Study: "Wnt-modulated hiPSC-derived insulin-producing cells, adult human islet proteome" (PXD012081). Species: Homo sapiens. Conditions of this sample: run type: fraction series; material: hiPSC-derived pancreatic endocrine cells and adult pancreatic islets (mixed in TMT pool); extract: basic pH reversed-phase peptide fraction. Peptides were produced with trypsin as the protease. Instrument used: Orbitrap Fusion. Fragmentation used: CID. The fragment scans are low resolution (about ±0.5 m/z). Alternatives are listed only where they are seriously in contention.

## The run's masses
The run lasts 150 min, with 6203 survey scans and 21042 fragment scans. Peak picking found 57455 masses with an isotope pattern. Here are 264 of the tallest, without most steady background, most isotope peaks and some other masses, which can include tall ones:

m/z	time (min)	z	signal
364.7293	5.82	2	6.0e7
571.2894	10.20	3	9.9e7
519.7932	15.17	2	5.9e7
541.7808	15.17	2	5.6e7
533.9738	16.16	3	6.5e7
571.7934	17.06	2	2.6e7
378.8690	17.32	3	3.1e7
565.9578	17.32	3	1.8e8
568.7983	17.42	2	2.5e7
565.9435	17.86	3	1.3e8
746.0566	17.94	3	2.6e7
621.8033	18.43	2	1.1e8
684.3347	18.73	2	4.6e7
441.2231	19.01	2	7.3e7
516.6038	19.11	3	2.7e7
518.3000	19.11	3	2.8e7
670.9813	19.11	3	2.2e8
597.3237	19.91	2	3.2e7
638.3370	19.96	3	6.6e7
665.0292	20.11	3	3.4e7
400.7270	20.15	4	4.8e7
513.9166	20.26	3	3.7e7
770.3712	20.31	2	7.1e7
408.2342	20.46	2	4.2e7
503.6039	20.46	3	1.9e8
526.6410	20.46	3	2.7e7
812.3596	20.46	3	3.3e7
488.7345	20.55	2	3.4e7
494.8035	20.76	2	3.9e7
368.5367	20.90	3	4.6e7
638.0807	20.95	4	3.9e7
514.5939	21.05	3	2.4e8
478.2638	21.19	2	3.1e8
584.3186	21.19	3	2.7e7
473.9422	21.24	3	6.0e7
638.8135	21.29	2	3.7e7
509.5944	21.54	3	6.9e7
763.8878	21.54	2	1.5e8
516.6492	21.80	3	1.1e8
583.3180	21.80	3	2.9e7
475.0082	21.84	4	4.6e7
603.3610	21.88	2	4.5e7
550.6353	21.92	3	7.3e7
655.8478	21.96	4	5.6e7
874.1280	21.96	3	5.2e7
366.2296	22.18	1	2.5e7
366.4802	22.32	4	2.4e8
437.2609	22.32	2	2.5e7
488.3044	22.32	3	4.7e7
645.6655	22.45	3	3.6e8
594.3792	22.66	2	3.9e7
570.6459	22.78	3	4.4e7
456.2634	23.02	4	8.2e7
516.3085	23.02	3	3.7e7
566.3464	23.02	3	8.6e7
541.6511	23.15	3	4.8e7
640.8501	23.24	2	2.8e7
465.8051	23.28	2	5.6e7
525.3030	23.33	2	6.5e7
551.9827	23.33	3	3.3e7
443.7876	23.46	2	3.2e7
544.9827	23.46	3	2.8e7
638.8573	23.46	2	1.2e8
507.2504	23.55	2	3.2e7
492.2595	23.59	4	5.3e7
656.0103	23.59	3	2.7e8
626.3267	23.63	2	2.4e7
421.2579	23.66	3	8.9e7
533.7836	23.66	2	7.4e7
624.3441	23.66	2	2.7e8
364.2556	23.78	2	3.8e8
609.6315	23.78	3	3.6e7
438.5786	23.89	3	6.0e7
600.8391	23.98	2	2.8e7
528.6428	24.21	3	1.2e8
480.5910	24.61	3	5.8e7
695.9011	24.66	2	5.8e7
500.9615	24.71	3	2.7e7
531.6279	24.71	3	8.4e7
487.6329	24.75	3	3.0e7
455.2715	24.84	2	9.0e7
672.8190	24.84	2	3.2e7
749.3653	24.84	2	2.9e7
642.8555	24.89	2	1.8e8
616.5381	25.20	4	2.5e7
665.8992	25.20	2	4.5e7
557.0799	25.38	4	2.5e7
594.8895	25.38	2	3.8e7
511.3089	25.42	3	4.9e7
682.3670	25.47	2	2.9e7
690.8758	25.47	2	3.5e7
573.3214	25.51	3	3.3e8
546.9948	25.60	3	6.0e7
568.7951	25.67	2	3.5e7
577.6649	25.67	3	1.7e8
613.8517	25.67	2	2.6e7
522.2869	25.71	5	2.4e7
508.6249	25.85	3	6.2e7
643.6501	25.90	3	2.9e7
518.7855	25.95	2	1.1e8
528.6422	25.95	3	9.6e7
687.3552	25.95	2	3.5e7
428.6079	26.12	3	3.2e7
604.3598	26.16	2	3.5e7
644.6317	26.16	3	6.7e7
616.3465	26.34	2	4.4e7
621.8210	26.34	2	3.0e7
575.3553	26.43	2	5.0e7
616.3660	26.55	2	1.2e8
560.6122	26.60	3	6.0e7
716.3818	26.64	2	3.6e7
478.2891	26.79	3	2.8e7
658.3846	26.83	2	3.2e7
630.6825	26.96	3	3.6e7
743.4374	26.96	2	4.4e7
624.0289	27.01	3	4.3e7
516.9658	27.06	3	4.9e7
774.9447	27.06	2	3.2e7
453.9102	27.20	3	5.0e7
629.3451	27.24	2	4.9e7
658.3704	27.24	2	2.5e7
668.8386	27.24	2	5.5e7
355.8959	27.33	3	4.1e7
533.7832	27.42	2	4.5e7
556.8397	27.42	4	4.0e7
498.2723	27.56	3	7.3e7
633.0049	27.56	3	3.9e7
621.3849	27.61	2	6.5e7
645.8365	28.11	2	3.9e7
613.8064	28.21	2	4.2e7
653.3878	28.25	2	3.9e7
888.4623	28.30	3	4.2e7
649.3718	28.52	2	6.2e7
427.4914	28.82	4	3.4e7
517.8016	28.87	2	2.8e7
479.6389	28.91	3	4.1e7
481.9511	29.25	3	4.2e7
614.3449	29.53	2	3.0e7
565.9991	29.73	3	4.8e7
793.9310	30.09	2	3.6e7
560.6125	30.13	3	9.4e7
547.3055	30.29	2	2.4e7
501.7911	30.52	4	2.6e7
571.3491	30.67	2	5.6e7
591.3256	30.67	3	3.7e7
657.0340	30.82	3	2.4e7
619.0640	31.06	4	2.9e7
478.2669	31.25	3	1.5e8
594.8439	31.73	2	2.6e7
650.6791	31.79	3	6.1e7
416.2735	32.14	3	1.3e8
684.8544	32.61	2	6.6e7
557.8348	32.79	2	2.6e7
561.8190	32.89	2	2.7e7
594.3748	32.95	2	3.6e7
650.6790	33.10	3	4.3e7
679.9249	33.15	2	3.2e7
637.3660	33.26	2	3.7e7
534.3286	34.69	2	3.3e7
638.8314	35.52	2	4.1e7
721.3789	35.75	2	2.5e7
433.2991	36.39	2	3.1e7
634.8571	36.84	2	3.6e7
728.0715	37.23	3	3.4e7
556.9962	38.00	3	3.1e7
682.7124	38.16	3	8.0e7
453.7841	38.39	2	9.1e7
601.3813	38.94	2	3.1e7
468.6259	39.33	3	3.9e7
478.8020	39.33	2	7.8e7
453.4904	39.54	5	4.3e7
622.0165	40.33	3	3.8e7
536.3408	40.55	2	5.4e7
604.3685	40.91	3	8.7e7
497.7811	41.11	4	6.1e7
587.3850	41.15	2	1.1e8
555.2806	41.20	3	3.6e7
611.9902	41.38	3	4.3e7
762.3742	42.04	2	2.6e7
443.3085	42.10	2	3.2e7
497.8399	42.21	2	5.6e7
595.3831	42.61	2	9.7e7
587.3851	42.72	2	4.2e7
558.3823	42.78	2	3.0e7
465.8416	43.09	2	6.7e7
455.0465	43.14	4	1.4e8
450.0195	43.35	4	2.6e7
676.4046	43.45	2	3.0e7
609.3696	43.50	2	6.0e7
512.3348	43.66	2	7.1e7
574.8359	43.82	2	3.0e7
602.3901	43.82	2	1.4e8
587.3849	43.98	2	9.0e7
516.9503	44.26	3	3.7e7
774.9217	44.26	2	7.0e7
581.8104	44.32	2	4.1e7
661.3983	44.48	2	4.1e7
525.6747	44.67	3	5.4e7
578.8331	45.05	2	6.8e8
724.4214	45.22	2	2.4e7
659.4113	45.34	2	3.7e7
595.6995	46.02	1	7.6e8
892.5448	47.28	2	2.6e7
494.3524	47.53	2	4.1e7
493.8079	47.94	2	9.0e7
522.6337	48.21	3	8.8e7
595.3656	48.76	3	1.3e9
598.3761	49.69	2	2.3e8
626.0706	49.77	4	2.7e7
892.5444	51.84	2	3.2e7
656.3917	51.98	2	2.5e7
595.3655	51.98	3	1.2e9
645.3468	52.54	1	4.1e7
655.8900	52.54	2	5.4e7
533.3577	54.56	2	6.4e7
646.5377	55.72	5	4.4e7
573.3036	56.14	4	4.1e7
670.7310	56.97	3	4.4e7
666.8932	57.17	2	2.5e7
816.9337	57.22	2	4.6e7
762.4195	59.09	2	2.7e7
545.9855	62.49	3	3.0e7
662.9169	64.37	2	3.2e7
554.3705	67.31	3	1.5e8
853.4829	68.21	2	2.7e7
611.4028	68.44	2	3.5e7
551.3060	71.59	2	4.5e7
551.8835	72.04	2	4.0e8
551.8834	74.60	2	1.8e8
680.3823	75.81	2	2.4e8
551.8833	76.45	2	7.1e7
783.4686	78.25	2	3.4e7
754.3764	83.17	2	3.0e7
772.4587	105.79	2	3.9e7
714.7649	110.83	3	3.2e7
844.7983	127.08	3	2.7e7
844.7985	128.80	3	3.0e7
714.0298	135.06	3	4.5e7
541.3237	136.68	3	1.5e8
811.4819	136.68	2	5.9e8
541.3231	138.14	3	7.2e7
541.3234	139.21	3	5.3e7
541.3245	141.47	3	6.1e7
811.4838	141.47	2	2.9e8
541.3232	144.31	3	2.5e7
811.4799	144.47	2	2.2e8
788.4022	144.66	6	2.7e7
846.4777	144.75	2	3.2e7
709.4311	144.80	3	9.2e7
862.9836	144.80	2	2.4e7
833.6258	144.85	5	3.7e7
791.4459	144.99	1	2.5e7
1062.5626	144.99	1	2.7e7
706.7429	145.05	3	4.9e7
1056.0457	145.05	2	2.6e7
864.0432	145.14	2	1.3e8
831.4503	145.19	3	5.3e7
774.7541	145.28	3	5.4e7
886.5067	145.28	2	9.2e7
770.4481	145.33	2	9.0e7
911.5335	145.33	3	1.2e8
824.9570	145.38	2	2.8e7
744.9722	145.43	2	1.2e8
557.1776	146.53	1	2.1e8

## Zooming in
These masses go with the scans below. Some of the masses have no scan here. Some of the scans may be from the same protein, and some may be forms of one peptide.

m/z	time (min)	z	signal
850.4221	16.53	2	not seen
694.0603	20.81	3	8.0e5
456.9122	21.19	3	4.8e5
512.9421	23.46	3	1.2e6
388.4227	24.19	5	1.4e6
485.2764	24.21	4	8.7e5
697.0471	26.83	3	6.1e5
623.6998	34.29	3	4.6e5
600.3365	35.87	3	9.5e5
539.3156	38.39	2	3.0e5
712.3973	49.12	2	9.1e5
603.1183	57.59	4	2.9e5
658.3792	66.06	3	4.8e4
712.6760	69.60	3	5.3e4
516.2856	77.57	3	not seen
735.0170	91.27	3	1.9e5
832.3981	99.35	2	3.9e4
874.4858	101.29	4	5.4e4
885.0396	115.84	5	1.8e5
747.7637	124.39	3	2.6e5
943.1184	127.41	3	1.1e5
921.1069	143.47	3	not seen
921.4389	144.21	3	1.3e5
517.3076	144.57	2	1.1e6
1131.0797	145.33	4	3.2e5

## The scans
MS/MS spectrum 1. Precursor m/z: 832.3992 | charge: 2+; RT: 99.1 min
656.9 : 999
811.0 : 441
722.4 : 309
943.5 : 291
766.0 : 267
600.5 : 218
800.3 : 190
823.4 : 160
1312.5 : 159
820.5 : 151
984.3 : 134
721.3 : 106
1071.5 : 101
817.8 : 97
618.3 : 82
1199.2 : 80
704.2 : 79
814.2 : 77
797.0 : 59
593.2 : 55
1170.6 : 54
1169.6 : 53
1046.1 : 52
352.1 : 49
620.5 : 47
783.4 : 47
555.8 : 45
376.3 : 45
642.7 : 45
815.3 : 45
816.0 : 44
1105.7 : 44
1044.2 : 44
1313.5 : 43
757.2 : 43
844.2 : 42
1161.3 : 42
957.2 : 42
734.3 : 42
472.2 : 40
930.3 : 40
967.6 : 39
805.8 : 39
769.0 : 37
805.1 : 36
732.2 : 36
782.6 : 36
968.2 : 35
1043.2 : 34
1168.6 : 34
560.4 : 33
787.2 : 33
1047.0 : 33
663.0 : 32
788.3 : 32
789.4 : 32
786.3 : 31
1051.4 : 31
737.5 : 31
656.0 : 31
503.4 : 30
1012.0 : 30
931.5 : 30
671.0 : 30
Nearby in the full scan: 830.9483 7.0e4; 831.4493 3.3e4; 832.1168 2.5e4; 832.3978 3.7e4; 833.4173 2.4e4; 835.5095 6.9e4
Explained peaks:
y3 +MSD 352.1
y5 +QI 593.2
y6 +Q 721.3
y7 +V 820.5
b4 618.3
b7 +PEV 943.5
b8 +Q 1071.5
b10 +QI 1312.5
y6-NH3 704.2
prec-H2O++ 823.4
b10 isotope 1313.5
Candidates:
1. [+229.1629]-AMADPEVQQIMSD (0.99)

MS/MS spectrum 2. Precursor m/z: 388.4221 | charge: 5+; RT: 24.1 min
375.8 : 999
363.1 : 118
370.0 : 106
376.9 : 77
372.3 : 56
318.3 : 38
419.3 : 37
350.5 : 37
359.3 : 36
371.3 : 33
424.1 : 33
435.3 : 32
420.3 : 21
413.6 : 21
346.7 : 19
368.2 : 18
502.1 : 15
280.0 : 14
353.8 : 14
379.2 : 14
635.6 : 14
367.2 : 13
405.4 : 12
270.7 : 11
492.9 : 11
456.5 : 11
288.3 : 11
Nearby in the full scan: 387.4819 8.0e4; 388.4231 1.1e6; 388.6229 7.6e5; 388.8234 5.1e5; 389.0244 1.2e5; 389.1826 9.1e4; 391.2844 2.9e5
Explained peaks:
y3 +M[+15.9949]LR 435.3
y10+++ 413.6
b3++ +[+229.1629]-K[+229.1629]LH 419.3
Candidates:
1. [+229.1629]-K[+229.1629]LHDM[+15.9949]LGPHM[+15.9949]LR (0.90)

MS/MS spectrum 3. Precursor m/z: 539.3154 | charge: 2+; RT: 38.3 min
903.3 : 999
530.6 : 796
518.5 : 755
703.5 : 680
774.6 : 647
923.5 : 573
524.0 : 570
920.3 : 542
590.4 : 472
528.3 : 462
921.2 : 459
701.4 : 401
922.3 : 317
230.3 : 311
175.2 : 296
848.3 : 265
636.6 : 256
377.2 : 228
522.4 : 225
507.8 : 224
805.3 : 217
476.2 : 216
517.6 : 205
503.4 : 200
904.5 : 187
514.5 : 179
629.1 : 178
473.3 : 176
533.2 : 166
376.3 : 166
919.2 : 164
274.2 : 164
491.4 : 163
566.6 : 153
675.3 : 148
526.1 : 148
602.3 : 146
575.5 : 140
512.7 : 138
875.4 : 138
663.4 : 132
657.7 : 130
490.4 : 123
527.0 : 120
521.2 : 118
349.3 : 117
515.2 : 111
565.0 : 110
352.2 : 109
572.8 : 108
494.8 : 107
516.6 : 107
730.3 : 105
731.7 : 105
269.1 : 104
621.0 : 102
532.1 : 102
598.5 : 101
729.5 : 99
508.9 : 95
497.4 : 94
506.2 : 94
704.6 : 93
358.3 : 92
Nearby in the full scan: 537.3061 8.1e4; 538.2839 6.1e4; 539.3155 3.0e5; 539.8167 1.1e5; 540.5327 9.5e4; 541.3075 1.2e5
Explained peaks:
y1 +R 175.2
y5 602.3
y6 +V 701.4
b1 +[+229.1629]-F 377.2
b2 +V 476.2
b3 +N 590.4
b4 +I 703.5
b5 +A 774.6
a1 349.3
prec-H2O++ 530.6
b4 isotope 704.6
Candidates:
1. [+229.1629]-FVNIAER (0.98)

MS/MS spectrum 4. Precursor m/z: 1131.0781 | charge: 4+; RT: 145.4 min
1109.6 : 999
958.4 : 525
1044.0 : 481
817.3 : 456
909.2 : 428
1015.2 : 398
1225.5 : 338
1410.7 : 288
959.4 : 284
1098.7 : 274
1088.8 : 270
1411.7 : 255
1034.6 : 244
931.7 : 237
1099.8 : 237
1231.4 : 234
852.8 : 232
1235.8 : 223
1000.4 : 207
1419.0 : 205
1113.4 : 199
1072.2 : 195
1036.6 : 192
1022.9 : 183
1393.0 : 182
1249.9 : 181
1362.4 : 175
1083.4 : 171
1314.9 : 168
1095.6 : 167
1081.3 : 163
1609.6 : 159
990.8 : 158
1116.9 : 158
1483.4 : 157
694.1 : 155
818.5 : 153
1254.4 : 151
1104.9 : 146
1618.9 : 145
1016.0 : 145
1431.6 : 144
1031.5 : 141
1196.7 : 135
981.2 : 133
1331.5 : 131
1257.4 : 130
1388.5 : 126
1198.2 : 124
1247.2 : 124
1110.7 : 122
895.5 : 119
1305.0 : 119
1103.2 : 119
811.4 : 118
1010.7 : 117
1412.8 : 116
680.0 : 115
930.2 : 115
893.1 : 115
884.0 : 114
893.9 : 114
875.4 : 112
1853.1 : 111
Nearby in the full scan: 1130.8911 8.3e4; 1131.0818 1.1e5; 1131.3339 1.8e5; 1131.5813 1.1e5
Explained peaks: nothing assigned
Candidates: unassigned

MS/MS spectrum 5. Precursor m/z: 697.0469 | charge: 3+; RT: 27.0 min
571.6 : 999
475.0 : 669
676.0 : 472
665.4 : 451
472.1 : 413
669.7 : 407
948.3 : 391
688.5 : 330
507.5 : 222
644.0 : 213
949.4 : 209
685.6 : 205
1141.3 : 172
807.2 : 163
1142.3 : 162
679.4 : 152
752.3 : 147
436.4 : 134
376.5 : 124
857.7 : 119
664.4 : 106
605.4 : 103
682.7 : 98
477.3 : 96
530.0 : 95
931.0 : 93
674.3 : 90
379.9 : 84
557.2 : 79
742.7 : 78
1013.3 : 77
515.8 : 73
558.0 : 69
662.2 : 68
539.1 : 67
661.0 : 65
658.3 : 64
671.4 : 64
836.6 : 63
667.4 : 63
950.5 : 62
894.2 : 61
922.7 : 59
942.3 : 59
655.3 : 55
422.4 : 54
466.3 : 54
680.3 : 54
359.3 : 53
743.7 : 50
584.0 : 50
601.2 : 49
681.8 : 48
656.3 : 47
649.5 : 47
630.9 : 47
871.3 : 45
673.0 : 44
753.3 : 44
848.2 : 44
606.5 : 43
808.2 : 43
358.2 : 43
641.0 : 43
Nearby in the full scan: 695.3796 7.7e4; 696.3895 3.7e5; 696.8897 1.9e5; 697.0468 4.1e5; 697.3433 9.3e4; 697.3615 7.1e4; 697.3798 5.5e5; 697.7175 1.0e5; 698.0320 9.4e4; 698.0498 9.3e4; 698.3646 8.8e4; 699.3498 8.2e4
Explained peaks:
y2 +TK[+229.1629] 477.3
y3 +Q 605.4
y4 +M[+15.9949] 752.3
y6 +PV 948.3
y6++ 475.0
b2 +[+229.1629]-YH 530.0
b3 +N 644.0
b4++ +N 379.9
b5 +L 871.3
b5++ 436.4
b6 +A 942.3
b6++ 472.1
b7 +A 1013.3
b7++ 507.5
b8 +Q 1141.3
b8++ 571.6
b10++ +PV 669.7
b11++ +M[+15.9949] 742.7
b12++ +Q 807.2
b13++ +T 857.7
y3 isotope 606.5
y4 isotope 753.3
y6 isotope 949.4
Candidates:
1. [+229.1629]-YHNNLAAQPVM[+15.9949]QTK[+229.1629] (0.99)

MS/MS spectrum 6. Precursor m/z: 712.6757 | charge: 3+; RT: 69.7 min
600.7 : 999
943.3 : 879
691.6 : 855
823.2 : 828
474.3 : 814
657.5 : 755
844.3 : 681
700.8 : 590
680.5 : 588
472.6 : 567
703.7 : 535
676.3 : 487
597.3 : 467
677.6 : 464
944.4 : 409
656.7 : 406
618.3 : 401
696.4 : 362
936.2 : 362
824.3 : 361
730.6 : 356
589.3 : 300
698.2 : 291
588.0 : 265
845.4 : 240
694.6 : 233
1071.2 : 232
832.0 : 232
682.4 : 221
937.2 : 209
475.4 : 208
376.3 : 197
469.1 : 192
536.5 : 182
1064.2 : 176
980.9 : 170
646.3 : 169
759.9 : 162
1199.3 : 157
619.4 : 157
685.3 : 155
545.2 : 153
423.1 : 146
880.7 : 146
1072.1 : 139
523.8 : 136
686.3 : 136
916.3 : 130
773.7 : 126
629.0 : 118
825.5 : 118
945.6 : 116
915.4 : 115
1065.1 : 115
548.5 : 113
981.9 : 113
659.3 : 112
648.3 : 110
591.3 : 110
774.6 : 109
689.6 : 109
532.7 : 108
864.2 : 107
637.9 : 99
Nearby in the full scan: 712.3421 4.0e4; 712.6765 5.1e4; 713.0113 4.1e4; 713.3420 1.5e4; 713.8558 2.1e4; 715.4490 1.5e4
Explained peaks:
y4 474.3
y5 +D 589.3
y6 +S 676.3
y7 +M[+15.9949] 823.2
y8 +I 936.2
y8++ 469.1
y9++ +Q 532.7
y11++ +VQ 646.3
b4 618.3
b6 +PE 844.3
b7 +V 943.3
b8++ +Q 536.5
b9++ +Q 600.7
b10++ +I 656.7
b11++ +M[+15.9949] 730.6
b12++ +S 773.7
b16++ 980.9
y6-NH3 659.3
b9-H2O++ 591.3
b15++ or a7 915.4
y4 isotope 475.4
b4 isotope 619.4
y7 isotope 824.3
b6 isotope 845.4
y8 isotope 937.2
b7 isotope 944.4
Candidates:
1. [+229.1629]-AMADPEVQQIM[+15.9949]SDPAMR at M+1 (0.85)
2. anything else (0.15)

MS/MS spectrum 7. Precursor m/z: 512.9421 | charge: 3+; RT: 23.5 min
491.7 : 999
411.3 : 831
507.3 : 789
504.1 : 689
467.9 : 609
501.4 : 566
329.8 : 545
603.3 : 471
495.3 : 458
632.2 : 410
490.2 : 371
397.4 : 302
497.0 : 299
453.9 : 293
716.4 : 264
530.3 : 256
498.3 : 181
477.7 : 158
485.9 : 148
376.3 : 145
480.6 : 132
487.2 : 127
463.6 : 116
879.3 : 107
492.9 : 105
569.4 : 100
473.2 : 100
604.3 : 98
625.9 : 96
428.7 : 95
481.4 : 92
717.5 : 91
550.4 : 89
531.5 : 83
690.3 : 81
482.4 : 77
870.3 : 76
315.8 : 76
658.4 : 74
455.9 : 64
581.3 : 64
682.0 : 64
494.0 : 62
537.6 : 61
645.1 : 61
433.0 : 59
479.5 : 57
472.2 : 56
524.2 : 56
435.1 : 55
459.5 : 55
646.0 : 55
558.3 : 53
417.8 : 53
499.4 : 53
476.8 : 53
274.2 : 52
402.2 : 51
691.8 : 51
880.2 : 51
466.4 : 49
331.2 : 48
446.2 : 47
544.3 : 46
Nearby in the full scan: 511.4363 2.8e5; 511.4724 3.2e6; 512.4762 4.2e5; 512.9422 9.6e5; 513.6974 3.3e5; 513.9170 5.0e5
Explained peaks:
y4 490.2
y5 +L 603.3
y6 +I 716.4
y8++ +QY 504.1
b2 +[+229.1629]-YH 530.3
b3 +Q 658.4
b3++ 329.8
b4++ +Y 411.3
b5++ +I 467.9
b7++ +LN 581.3
b9++ +SN 682.0
y4-H2O 472.2
y4-NH3 473.2
y5 isotope 604.3
y6 isotope 717.5
Candidates:
1. [+229.1629]-YHQYILNSNR (0.99)

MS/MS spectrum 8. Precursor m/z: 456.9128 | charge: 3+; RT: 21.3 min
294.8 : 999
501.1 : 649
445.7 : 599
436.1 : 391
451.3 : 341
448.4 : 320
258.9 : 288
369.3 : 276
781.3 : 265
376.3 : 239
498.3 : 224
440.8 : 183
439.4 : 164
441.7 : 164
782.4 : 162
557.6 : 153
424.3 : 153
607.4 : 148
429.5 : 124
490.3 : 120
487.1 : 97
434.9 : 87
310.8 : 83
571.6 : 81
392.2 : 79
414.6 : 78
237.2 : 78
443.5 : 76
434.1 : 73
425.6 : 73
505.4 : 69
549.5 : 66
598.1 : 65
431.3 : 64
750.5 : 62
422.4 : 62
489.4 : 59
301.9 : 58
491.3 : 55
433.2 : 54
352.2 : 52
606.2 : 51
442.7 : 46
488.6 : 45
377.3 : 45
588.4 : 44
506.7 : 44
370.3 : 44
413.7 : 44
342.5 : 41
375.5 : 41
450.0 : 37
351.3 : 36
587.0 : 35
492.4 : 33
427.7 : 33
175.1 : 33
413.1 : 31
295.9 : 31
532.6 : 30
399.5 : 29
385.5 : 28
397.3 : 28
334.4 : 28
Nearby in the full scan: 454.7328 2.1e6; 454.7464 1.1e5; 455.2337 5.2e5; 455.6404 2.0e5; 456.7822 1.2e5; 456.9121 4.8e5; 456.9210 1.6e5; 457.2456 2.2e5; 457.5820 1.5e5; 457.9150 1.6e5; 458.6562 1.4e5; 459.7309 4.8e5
Explained peaks:
y1 +R 175.1
y3 +PP 369.3
y4 +E 498.3
y6 +PW 781.3
y7++ +D 448.4
b3 +[+229.1629]-SRD 588.4
b3++ 294.8
b5++ +PW 436.1
b6++ +E 501.1
prec-H2O+++ 451.3
y3 isotope 370.3
y6 isotope 782.4
Candidates:
1. [+229.1629]-SRDPWEPPR (0.99)

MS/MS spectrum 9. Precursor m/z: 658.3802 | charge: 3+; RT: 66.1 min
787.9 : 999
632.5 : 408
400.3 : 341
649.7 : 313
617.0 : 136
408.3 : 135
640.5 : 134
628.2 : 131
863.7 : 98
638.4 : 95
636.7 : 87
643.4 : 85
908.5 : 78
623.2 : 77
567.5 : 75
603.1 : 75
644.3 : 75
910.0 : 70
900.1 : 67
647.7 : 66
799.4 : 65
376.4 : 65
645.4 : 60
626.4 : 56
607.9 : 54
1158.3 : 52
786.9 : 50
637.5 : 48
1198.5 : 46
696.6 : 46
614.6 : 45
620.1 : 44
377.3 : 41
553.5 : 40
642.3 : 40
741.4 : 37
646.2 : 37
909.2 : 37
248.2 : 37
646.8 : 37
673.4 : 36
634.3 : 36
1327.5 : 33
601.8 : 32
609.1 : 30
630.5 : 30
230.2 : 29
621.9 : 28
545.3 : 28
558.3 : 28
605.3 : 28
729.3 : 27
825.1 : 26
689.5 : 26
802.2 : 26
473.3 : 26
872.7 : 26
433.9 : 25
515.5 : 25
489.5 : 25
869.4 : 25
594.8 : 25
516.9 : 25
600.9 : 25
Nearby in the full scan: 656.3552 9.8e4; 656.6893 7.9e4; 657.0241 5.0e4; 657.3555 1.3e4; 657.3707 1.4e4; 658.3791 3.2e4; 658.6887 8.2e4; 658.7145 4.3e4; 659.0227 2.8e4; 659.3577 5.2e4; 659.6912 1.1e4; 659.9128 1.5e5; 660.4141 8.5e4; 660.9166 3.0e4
Explained peaks:
y5 628.2
y6 +I 741.4
b3++ +[+229.1629]-K[+229.1629]ID 408.3
b4 +G 872.7
b6++ +C[+57.0215]T 567.5
b7++ +V 617.0
b8++ +I 673.4
b12++ 900.1
y3-H2O 400.3
Candidates:
1. [+229.1629]-K[+229.1629]IDGC[+57.0215]TVIPLNER (0.99)

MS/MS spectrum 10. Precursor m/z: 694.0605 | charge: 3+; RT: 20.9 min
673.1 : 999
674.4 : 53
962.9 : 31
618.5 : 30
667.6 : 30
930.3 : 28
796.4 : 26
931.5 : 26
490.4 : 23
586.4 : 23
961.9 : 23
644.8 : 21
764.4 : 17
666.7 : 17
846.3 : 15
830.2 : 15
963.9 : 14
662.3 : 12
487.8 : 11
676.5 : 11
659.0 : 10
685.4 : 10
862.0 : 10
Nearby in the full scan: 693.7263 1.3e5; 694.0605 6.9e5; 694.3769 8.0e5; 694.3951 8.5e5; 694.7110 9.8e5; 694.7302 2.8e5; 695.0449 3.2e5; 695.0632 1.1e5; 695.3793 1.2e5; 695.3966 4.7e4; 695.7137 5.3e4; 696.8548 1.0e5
Explained peaks: nothing assigned
Candidates:
1. [+229.1629]-QGISSM[+15.9949]QESGPK[+229.1629]K[+229.1629] (0.90)

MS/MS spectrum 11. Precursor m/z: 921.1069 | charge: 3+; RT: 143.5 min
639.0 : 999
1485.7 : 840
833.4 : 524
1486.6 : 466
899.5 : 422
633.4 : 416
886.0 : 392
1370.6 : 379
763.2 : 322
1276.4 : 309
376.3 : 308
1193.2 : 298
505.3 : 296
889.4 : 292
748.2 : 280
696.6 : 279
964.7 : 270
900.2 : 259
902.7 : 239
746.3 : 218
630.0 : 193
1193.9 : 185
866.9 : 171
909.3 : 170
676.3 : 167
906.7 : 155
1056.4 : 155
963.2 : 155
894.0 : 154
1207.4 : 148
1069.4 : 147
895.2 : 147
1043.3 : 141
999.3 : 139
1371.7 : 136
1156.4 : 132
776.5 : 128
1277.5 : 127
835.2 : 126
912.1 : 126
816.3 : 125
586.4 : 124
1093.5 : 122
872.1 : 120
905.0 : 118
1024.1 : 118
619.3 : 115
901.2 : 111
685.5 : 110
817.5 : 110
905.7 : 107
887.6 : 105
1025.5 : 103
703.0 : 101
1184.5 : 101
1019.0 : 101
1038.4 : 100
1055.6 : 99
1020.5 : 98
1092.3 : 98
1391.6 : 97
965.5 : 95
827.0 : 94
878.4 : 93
Explained peaks:
y1 +K[+229.1629] 376.3
y2 +E 505.3
y3 +Q 633.4
y4 +L 746.3
y5 +S 833.4
y8 +PC[+57.0215]W 1276.4
y8++ 639.0
y9 +D 1391.6
y9++ 696.6
y12++ +EDY 900.2
b3 +[+229.1629]-EFL 619.3
b4 +E 748.2
b7 +SQE 1092.3
b8 +D 1207.4
b9 +Y 1370.6
b10 +D 1485.7
b12++ +PC[+57.0215] 872.1
b17-H2O++ 1184.5
y11++ or b5 835.2
y8 isotope 1277.5
b9 isotope 1371.7
b10 isotope 1486.6
Candidates:
1. [+229.1629]-EFLESQEDYDPC[+57.0215]WSLQEK[+229.1629] (0.99)

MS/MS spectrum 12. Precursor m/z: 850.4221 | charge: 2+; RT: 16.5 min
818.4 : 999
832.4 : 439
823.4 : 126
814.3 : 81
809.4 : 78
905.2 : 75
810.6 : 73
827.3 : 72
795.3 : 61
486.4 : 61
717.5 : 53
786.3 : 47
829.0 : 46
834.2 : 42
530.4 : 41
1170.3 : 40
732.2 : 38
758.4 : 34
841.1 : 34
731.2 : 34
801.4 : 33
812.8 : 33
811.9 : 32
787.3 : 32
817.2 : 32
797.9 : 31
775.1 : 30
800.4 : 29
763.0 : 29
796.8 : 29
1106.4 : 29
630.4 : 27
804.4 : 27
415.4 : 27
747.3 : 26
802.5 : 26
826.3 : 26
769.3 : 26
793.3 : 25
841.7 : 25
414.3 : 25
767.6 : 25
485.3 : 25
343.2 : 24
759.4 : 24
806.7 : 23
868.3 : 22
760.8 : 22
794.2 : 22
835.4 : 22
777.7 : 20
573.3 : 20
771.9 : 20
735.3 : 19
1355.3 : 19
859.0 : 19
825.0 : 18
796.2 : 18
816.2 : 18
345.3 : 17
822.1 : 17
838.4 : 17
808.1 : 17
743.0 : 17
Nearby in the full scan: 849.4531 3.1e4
Explained peaks:
y6 795.3
y9 +PYD 1170.3
b6 905.2
y4-H2O 573.3
y6 isotope 796.2
Candidates:
1. [+229.1629]-DGQPYDM[+15.9949]GGSAK[+229.1629] (0.90)

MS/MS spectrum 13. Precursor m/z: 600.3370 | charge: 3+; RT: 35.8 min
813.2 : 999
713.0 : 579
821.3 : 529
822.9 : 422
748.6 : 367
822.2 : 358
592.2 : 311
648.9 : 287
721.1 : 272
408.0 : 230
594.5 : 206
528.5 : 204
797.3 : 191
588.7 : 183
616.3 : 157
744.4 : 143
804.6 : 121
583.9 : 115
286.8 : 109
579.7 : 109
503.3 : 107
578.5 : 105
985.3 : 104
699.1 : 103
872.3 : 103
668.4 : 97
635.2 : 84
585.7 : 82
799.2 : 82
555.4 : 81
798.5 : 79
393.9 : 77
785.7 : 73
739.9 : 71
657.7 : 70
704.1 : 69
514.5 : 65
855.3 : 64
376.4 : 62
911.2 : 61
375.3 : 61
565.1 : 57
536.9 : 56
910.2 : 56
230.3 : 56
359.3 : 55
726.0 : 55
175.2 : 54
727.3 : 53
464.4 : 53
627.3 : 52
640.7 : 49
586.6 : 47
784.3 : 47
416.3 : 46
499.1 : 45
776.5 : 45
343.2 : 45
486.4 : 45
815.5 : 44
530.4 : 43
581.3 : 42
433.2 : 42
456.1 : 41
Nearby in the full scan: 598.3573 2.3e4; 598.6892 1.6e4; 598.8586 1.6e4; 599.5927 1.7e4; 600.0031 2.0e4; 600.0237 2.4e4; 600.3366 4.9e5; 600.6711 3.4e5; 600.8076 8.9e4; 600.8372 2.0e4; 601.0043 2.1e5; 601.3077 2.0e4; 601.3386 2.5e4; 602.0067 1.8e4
Explained peaks:
y1 +R 175.2
y3 +AE 375.3
y4 +Q 503.3
y5 +L 616.3
y6 +Q 744.4
y7 +Q 872.3
y8 +L 985.3
y12++ 721.1
b1 +[+229.1629]-E 359.3
b2 +G 416.3
b3++ +R 286.8
b4++ +L 343.2
b5++ +E 408.0
b6++ +L 464.4
b7++ +Q 528.5
b8++ +Q 592.2
b9++ +L 648.9
b10++ +Q 713.0
b11++ +A 748.6
b12++ +E 813.2
b3-NH3 555.4
b4-NH3 668.4
b5-NH3 797.3
prec-H2O+++ 594.5
b5-NH3 isotope 798.5
Candidates:
1. [+229.1629]-EGRLELQQLQAER (0.99)

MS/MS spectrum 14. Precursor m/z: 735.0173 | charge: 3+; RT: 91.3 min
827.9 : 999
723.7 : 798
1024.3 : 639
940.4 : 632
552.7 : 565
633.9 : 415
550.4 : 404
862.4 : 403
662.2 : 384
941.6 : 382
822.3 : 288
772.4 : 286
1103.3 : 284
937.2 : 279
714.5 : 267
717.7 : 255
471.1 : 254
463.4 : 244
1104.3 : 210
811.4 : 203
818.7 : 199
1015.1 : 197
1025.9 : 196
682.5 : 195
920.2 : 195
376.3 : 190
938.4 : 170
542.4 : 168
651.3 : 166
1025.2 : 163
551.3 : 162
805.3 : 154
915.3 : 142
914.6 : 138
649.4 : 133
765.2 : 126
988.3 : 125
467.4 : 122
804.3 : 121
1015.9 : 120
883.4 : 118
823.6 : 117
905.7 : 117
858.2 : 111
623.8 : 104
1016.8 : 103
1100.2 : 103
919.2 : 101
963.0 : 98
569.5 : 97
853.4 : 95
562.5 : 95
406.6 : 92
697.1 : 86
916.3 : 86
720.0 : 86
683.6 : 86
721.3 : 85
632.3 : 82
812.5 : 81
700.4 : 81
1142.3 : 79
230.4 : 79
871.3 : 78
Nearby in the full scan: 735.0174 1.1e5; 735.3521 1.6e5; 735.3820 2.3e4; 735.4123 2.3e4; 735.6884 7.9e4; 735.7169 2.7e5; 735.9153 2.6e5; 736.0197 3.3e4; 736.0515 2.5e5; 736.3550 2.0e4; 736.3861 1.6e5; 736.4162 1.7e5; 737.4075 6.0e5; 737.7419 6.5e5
Explained peaks:
y5 550.4
y6 +T 651.3
y7 +N 765.2
y8 +G 822.3
y9 +D 937.2
y11++ +YY 632.3
y12++ +E 697.1
b3 +[+229.1629]-LPE 569.5
b5 +IE 811.4
b6 +E 940.4
b8++ +YY 633.9
b10++ +DG 720.0
b12++ +NT 827.9
b13++ +S 871.3
b14++ +S 914.6
b16++ +NS 1015.1
b4 or b9-H2O++ 682.5
b5 isotope 812.5
y9 isotope 938.4
Candidates:
1. [+229.1629]-LPEIEEYYDGNTSSNSR (0.99)

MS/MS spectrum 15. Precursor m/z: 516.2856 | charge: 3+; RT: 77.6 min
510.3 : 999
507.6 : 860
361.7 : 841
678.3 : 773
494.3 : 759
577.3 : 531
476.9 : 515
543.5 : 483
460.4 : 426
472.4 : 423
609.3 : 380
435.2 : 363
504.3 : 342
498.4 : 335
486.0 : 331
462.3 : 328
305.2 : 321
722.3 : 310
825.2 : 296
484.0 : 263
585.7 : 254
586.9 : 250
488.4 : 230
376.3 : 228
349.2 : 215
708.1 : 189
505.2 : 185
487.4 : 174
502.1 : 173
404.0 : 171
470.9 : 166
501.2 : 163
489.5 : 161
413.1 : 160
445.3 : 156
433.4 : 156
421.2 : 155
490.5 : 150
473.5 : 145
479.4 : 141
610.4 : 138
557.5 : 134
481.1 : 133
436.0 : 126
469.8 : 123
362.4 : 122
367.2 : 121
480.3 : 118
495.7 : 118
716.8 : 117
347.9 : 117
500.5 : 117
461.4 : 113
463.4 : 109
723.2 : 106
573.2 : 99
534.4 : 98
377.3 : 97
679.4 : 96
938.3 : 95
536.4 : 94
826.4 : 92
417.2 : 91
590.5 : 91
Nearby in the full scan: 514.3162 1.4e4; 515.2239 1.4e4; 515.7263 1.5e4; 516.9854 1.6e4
Explained peaks:
y3 +SSR 349.2
y4 +L 462.3
y5 +D 577.3
y6 +T 678.3
y7++ +F 413.1
y8++ +I 469.8
b1 +[+229.1629]-H 367.2
b3 +IE 609.3
b3++ 305.2
b4 +I 722.3
b4++ 361.7
b5++ +F 435.2
b6++ +T 486.0
b7++ +D 543.5
b6-H2O++ 476.9
y9++ or b7-H2O++ 534.4
prec-H2O+++ 510.3
y4 isotope 463.4
b3 isotope 610.4
y6 isotope 679.4
b4 isotope 723.2
Candidates:
1. [+229.1629]-HIEIFTDLSSR (0.99)

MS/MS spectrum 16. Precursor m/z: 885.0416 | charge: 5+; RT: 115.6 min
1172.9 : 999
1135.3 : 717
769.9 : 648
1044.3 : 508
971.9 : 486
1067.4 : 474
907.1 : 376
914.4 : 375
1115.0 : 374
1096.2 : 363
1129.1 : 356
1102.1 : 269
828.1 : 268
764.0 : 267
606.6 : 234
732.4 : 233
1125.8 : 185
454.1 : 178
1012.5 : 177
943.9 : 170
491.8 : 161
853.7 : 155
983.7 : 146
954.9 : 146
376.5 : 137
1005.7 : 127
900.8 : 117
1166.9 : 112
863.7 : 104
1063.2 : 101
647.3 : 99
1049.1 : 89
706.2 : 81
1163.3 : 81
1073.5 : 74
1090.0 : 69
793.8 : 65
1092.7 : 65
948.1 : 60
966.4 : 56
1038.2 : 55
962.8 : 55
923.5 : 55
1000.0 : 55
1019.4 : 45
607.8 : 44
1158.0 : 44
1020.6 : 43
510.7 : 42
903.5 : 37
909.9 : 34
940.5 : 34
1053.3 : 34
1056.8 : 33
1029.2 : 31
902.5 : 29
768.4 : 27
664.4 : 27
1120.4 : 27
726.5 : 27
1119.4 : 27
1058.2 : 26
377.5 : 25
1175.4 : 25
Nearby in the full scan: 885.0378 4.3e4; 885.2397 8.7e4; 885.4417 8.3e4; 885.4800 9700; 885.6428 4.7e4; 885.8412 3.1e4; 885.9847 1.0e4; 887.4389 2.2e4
Explained peaks:
y6 1019.4
b4 664.4
b8++ 706.2
b10++ +DE 828.1
b11++ +A 863.7
b12++ +T 914.4
b13++ +D 971.9
b17++ 1115.0
b19+++ +NK[+229.1629] 900.8
b20+++ +E 943.9
b22+++ +GE 1005.7
b23+++ +D 1044.3
b25+++ +SS 1102.1
b26+++ +V 1135.3
b27+++ or y26+++ 1172.9
Candidates:
1. [+229.1629]-FGTEELFK[+229.1629]DEATDGGGDNK[+229.1629]EGEDSSVIHYDDK[+229.1629] (0.99)

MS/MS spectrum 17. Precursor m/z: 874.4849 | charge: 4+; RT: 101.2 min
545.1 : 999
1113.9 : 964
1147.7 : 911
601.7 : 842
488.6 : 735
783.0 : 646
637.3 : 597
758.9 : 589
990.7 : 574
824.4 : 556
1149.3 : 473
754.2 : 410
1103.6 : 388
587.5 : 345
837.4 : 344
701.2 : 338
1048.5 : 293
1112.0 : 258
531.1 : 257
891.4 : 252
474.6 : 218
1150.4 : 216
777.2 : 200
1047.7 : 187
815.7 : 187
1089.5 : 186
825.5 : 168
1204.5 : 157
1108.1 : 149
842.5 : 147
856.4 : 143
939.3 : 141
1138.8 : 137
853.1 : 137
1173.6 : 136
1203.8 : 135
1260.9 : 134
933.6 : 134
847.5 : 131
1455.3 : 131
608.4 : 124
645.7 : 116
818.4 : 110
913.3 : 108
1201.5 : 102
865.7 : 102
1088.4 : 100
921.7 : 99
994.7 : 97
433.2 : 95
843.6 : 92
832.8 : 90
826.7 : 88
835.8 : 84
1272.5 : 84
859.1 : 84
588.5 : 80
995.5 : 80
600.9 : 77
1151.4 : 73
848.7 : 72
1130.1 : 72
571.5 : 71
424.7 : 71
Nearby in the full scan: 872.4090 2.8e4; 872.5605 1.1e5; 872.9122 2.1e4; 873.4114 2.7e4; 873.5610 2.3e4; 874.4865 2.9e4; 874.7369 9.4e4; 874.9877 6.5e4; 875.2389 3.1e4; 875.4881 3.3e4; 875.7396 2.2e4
Explained peaks:
y3 +TK[+229.1629]M 608.4
y5 +SE 824.4
y6 +D 939.3
y8 +PI 1149.3
y9++ +K[+229.1629] 754.2
y10++ +E 818.4
y12++ +ET 933.6
y13++ +N 990.7
y14++ +D 1048.5
y15++ +Q 1112.0
y16++ +A 1147.7
y17++ +I 1204.5
y18++ +L 1260.9
b1 +[+229.1629]-K[+229.1629] 587.5
b3 +PY 847.5
b3++ 424.7
b4++ +Q 488.6
b5++ +L 545.1
b6++ +I 601.7
b7++ +A 637.3
b8++ +Q 701.2
b9++ +D 758.9
b10++ +N 815.7
b14++ 1173.6
b14+++ 783.0
b16+++ +PI 853.1
b17+++ +D 891.4
b12-H2O++ 921.7
b1 isotope 588.5
y5 isotope 825.5
b3 isotope 848.7
y8 isotope 1150.4
Candidates:
1. [+229.1629]-K[+229.1629]PYQLIAQDNETEK[+229.1629]PIDSETK[+229.1629]M (0.99)

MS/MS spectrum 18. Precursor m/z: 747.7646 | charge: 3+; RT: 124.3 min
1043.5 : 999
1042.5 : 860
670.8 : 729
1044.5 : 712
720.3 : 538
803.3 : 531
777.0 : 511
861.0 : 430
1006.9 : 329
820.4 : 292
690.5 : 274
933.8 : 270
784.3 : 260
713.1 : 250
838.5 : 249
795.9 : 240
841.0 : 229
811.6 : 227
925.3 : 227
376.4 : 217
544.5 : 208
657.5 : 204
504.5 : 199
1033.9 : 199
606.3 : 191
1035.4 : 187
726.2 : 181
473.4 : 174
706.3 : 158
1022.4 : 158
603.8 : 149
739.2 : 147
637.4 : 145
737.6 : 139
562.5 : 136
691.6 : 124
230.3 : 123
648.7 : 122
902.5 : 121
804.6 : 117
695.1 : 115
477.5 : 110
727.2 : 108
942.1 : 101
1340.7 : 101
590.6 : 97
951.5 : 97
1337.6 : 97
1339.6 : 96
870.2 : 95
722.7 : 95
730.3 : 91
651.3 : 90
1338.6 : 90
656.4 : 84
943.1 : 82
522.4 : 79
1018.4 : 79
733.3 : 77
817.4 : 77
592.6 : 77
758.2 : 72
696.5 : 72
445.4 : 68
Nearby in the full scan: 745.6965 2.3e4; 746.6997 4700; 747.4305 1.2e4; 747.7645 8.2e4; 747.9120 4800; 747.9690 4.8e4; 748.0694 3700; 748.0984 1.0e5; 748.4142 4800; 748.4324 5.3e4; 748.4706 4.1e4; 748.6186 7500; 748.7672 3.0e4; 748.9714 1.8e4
Explained peaks:
y1 +K[+229.1629] 376.4
y2 +Q 504.5
y4 +SV 690.5
y5 +L 803.3
y8++ +K[+229.1629]EV 695.1
b2 +[+229.1629]-YE 522.4
b3 +E 651.3
b6++ +AMK[+229.1629] 606.3
b7 +E 1339.6
b7++ 670.8
b8++ +V 720.3
b10++ +LS 820.4
b12++ +VQ 933.8
y4 isotope 691.6
b7 isotope 1340.7
Candidates:
1. [+229.1629]-YEEAMK[+229.1629]EVLSVQK[+229.1629] (0.99)

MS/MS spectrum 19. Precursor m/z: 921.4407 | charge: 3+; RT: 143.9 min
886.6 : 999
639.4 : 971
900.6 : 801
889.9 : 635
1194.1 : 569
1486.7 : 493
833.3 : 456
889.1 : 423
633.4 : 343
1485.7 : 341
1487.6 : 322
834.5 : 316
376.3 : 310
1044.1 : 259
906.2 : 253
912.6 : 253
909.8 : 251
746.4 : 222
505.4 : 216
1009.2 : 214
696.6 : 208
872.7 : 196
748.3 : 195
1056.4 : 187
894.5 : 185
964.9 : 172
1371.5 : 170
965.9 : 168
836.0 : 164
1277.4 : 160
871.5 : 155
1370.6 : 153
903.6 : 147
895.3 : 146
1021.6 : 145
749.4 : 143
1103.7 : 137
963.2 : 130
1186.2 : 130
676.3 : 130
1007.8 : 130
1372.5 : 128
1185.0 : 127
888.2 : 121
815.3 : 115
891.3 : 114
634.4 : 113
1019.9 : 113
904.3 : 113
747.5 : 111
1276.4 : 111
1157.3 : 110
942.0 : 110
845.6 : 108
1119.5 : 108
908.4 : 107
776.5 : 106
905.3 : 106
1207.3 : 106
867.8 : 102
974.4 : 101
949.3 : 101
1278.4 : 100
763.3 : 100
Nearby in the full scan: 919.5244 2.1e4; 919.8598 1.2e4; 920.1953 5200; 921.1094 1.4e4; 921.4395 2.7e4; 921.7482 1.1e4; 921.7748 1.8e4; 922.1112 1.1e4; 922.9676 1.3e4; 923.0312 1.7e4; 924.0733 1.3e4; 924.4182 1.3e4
Explained peaks:
y1 +K[+229.1629] 376.3
y2 +E 505.4
y3 +Q 633.4
y4 +L 746.4
y9++ 696.6
b4 748.3
b9 1370.6
b10 +D 1485.7
b13++ +PC[+57.0215]W 964.9
y3 isotope 634.4
y4 isotope 747.5
Candidates:
1. [+229.1629]-EFLESQEDYDPC[+57.0215]WSLQEK[+229.1629] at M+1 (0.60)
2. anything else (0.40)

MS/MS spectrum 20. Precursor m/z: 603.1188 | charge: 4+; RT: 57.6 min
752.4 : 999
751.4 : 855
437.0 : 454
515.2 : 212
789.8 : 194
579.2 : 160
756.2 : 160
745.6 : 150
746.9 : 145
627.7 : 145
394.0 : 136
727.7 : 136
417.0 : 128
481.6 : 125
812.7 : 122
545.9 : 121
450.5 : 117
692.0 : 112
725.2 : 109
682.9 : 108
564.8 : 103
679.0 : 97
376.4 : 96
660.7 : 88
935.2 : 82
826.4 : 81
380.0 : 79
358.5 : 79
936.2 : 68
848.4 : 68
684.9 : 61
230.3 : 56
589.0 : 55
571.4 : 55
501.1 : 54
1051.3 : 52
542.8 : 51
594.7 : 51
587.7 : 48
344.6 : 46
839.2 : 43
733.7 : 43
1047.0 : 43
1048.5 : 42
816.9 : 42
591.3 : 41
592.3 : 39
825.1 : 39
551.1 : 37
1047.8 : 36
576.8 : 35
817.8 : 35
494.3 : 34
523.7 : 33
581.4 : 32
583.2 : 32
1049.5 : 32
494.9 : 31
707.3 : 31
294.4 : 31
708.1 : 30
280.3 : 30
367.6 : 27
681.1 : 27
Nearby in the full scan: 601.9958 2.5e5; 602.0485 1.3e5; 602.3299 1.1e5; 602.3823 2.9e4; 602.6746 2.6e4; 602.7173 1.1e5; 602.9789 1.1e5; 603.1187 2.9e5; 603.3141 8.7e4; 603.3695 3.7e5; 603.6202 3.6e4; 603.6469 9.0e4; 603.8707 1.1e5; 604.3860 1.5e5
Explained peaks:
y1 +K[+229.1629] 376.4
y2 +K[+229.1629] 733.7
y3++ +V 417.0
y4++ +E 481.6
y5++ +E 545.9
y6++ +Y 627.7
y8++ +EQ 756.2
y9++ +L 812.7
b3++ +[+229.1629]-K[+229.1629]QA 394.0
b4++ +L 450.5
b5++ +E 515.2
b6++ +Q 579.2
b7++ +Y 660.7
b8++ +E 725.2
b9++ +E 789.8
b11+++ +VK[+229.1629] 679.0
y8-H2O++ 746.9
Candidates:
1. [+229.1629]-K[+229.1629]QALEQYEEVK[+229.1629]K[+229.1629] (0.99)

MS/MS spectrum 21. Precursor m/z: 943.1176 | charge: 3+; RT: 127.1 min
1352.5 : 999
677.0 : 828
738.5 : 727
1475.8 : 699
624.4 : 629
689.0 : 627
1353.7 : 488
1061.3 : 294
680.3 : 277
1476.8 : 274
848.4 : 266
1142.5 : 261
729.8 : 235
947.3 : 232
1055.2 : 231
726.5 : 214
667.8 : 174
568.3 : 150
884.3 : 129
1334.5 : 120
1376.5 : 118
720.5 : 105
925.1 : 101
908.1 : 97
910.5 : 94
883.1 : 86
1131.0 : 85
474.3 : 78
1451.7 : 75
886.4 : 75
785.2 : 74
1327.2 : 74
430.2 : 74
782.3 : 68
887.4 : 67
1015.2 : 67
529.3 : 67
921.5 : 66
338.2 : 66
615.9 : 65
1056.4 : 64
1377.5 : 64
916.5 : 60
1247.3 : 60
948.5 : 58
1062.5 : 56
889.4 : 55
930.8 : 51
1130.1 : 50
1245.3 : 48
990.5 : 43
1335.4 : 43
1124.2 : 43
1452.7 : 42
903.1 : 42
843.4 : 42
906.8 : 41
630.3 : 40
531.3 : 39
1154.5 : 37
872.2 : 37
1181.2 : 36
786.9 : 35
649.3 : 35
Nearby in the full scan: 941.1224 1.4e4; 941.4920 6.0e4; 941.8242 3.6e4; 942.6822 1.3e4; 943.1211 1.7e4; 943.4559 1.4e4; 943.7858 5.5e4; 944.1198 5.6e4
Explained peaks:
y2 +YR 338.2
y4 +TE 568.3
y6 +DV 782.3
y10 1142.5
y12 +PL 1352.5
y12++ 677.0
y13 +V 1451.7
y13++ 726.5
y15++ +WE 884.3
y17++ +VN 990.5
b5 720.5
b6 +Q 848.4
b7 +V 947.3
b8 +N 1061.3
b9++ +W 624.4
b10 +E 1376.5
b10++ 689.0
b11 +V 1475.8
b11++ 738.5
b12++ +P 786.9
b13++ +L 843.4
b19++ 1131.0
b20++ +T 1181.2
b22++ +EY 1327.2
b11-H2O++ or b11-NH3++ 729.8
b7 isotope 948.5
y12 isotope 1353.7
b10 isotope 1377.5
y13 isotope 1452.7
b11 isotope 1476.8
Candidates:
1. [+229.1629]-SATC[+57.0215]AQVNWEVPLSN[+0.9840]GTDVTEYR (0.90)

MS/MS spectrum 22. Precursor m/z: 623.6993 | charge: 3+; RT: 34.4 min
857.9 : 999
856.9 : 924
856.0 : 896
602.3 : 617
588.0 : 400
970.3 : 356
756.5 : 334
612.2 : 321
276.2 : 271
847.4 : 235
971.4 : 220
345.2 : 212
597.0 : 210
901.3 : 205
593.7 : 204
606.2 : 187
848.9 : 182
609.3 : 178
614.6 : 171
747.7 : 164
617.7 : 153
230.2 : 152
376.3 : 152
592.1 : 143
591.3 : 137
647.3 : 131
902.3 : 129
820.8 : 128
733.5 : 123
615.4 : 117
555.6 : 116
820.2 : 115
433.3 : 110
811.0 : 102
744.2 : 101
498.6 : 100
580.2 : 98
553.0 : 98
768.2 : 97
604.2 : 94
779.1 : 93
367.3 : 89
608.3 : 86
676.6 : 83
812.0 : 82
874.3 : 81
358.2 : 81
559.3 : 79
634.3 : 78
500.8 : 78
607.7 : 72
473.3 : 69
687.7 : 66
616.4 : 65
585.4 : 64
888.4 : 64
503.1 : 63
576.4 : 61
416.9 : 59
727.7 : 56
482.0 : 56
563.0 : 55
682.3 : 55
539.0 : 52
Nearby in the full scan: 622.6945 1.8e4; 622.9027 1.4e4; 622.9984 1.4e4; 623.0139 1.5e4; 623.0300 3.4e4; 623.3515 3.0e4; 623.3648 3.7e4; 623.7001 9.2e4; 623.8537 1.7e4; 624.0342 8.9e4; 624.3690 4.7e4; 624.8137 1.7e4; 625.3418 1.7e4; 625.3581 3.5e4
Explained peaks:
y1 +K[+229.1629] 376.3
y2 +K[+229.1629] 733.5
y2++ 367.3
y3++ +V 416.9
y4++ +Y 498.6
y5++ +N 555.6
y6++ +I 612.2
y7++ +E 676.6
y8++ +C[+57.0215] 756.5
b1 +[+229.1629]-Q 358.2
b3 +C[+57.0215]E 647.3
b5 +IN 874.3
b8++ or y8-H2O++ 747.7
prec-H2O+++ 617.7
Candidates:
1. [+229.1629]-QC[+57.0215]EINYVK[+229.1629]K[+229.1629] (0.99)

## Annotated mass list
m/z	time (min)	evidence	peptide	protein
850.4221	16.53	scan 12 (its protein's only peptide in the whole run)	[+229.1629]-DGQPYDM[+15.9949]GGSAK[+229.1629]	RECQL5 (rests on one peptide)
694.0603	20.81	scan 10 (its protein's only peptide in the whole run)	[+229.1629]-QGISSM[+15.9949]QESGPK[+229.1629]K[+229.1629]	GTF2E2 (rests on one peptide)
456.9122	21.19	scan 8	[+229.1629]-SRDPWEPPR	NES
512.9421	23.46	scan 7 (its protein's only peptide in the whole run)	[+229.1629]-YHQYILNSNR	MAGED4 (rests on one peptide)
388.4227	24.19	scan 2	[+229.1629]-K[+229.1629]LHDM[+15.9949]LGPHM[+15.9949]LR	CHD4
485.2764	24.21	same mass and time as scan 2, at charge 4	[+229.1629]-K[+229.1629]LHDM[+15.9949]LGPHM[+15.9949]LR	CHD4
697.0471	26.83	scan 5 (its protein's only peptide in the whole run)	[+229.1629]-YHNNLAAQPVM[+15.9949]QTK[+229.1629]	KLHL36 (rests on one peptide)
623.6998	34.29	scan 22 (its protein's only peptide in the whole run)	[+229.1629]-QC[+57.0215]EINYVK[+229.1629]K[+229.1629]	FRG1 (rests on one peptide)
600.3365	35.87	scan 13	[+229.1629]-EGRLELQQLQAER	NES
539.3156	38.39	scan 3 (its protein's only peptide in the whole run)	[+229.1629]-FVNIAER	KDM4A (rests on one peptide)
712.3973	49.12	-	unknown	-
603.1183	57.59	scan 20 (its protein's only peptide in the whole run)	[+229.1629]-K[+229.1629]QALEQYEEVK[+229.1629]K[+229.1629]	SWAP70 (rests on one peptide)
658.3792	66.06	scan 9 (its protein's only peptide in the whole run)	[+229.1629]-K[+229.1629]IDGC[+57.0215]TVIPLNER	FAM111B (rests on one peptide)
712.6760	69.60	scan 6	[+229.1629]-AMADPEVQQIM[+15.9949]SDPAMR at M+1	STIP1
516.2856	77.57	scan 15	[+229.1629]-HIEIFTDLSSR	XRCC5
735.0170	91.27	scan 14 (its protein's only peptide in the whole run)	[+229.1629]-LPEIEEYYDGNTSSNSR	DDX50 (rests on one peptide)
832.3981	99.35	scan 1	[+229.1629]-AMADPEVQQIMSD	STIP1
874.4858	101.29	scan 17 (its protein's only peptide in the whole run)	[+229.1629]-K[+229.1629]PYQLIAQDNETEK[+229.1629]PIDSETK[+229.1629]M	SLC1A3 (rests on one peptide)
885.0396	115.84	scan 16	[+229.1629]-FGTEELFK[+229.1629]DEATDGGGDNK[+229.1629]EGEDSSVIHYDDK[+229.1629]	CHD4
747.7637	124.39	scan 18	[+229.1629]-YEEAMK[+229.1629]EVLSVQK[+229.1629]	RAI14
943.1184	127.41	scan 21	[+229.1629]-SATC[+57.0215]AQVNWEVPLSN[+0.9840]GTDVTEYR	FNDC3A
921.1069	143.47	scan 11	[+229.1629]-EFLESQEDYDPC[+57.0215]WSLQEK[+229.1629]	ARFGAP1
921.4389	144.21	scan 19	[+229.1629]-EFLESQEDYDPC[+57.0215]WSLQEK[+229.1629] at M+1 (uncertain)	ARFGAP1, if the peptide is right
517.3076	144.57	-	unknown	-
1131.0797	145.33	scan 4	unknown	-

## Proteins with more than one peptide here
- Scans 1 and 6: 2 peptides of Stress-induced-phosphoprotein 1 (STIP1, P31948). These scans cover residues 489-505 of its 543 residues.
- Scans 2 and 16: 2 peptides of Chromodomain-helicase-DNA-binding protein 4 (CHD4, Q14839). These scans cover residues 945-956 and 1221-1252 of its 1912 residues.
- Scans 8 and 13: 2 peptides of Nestin (NES, P48681). These scans cover residues 220-232 and 1161-1169 of its 1621 residues.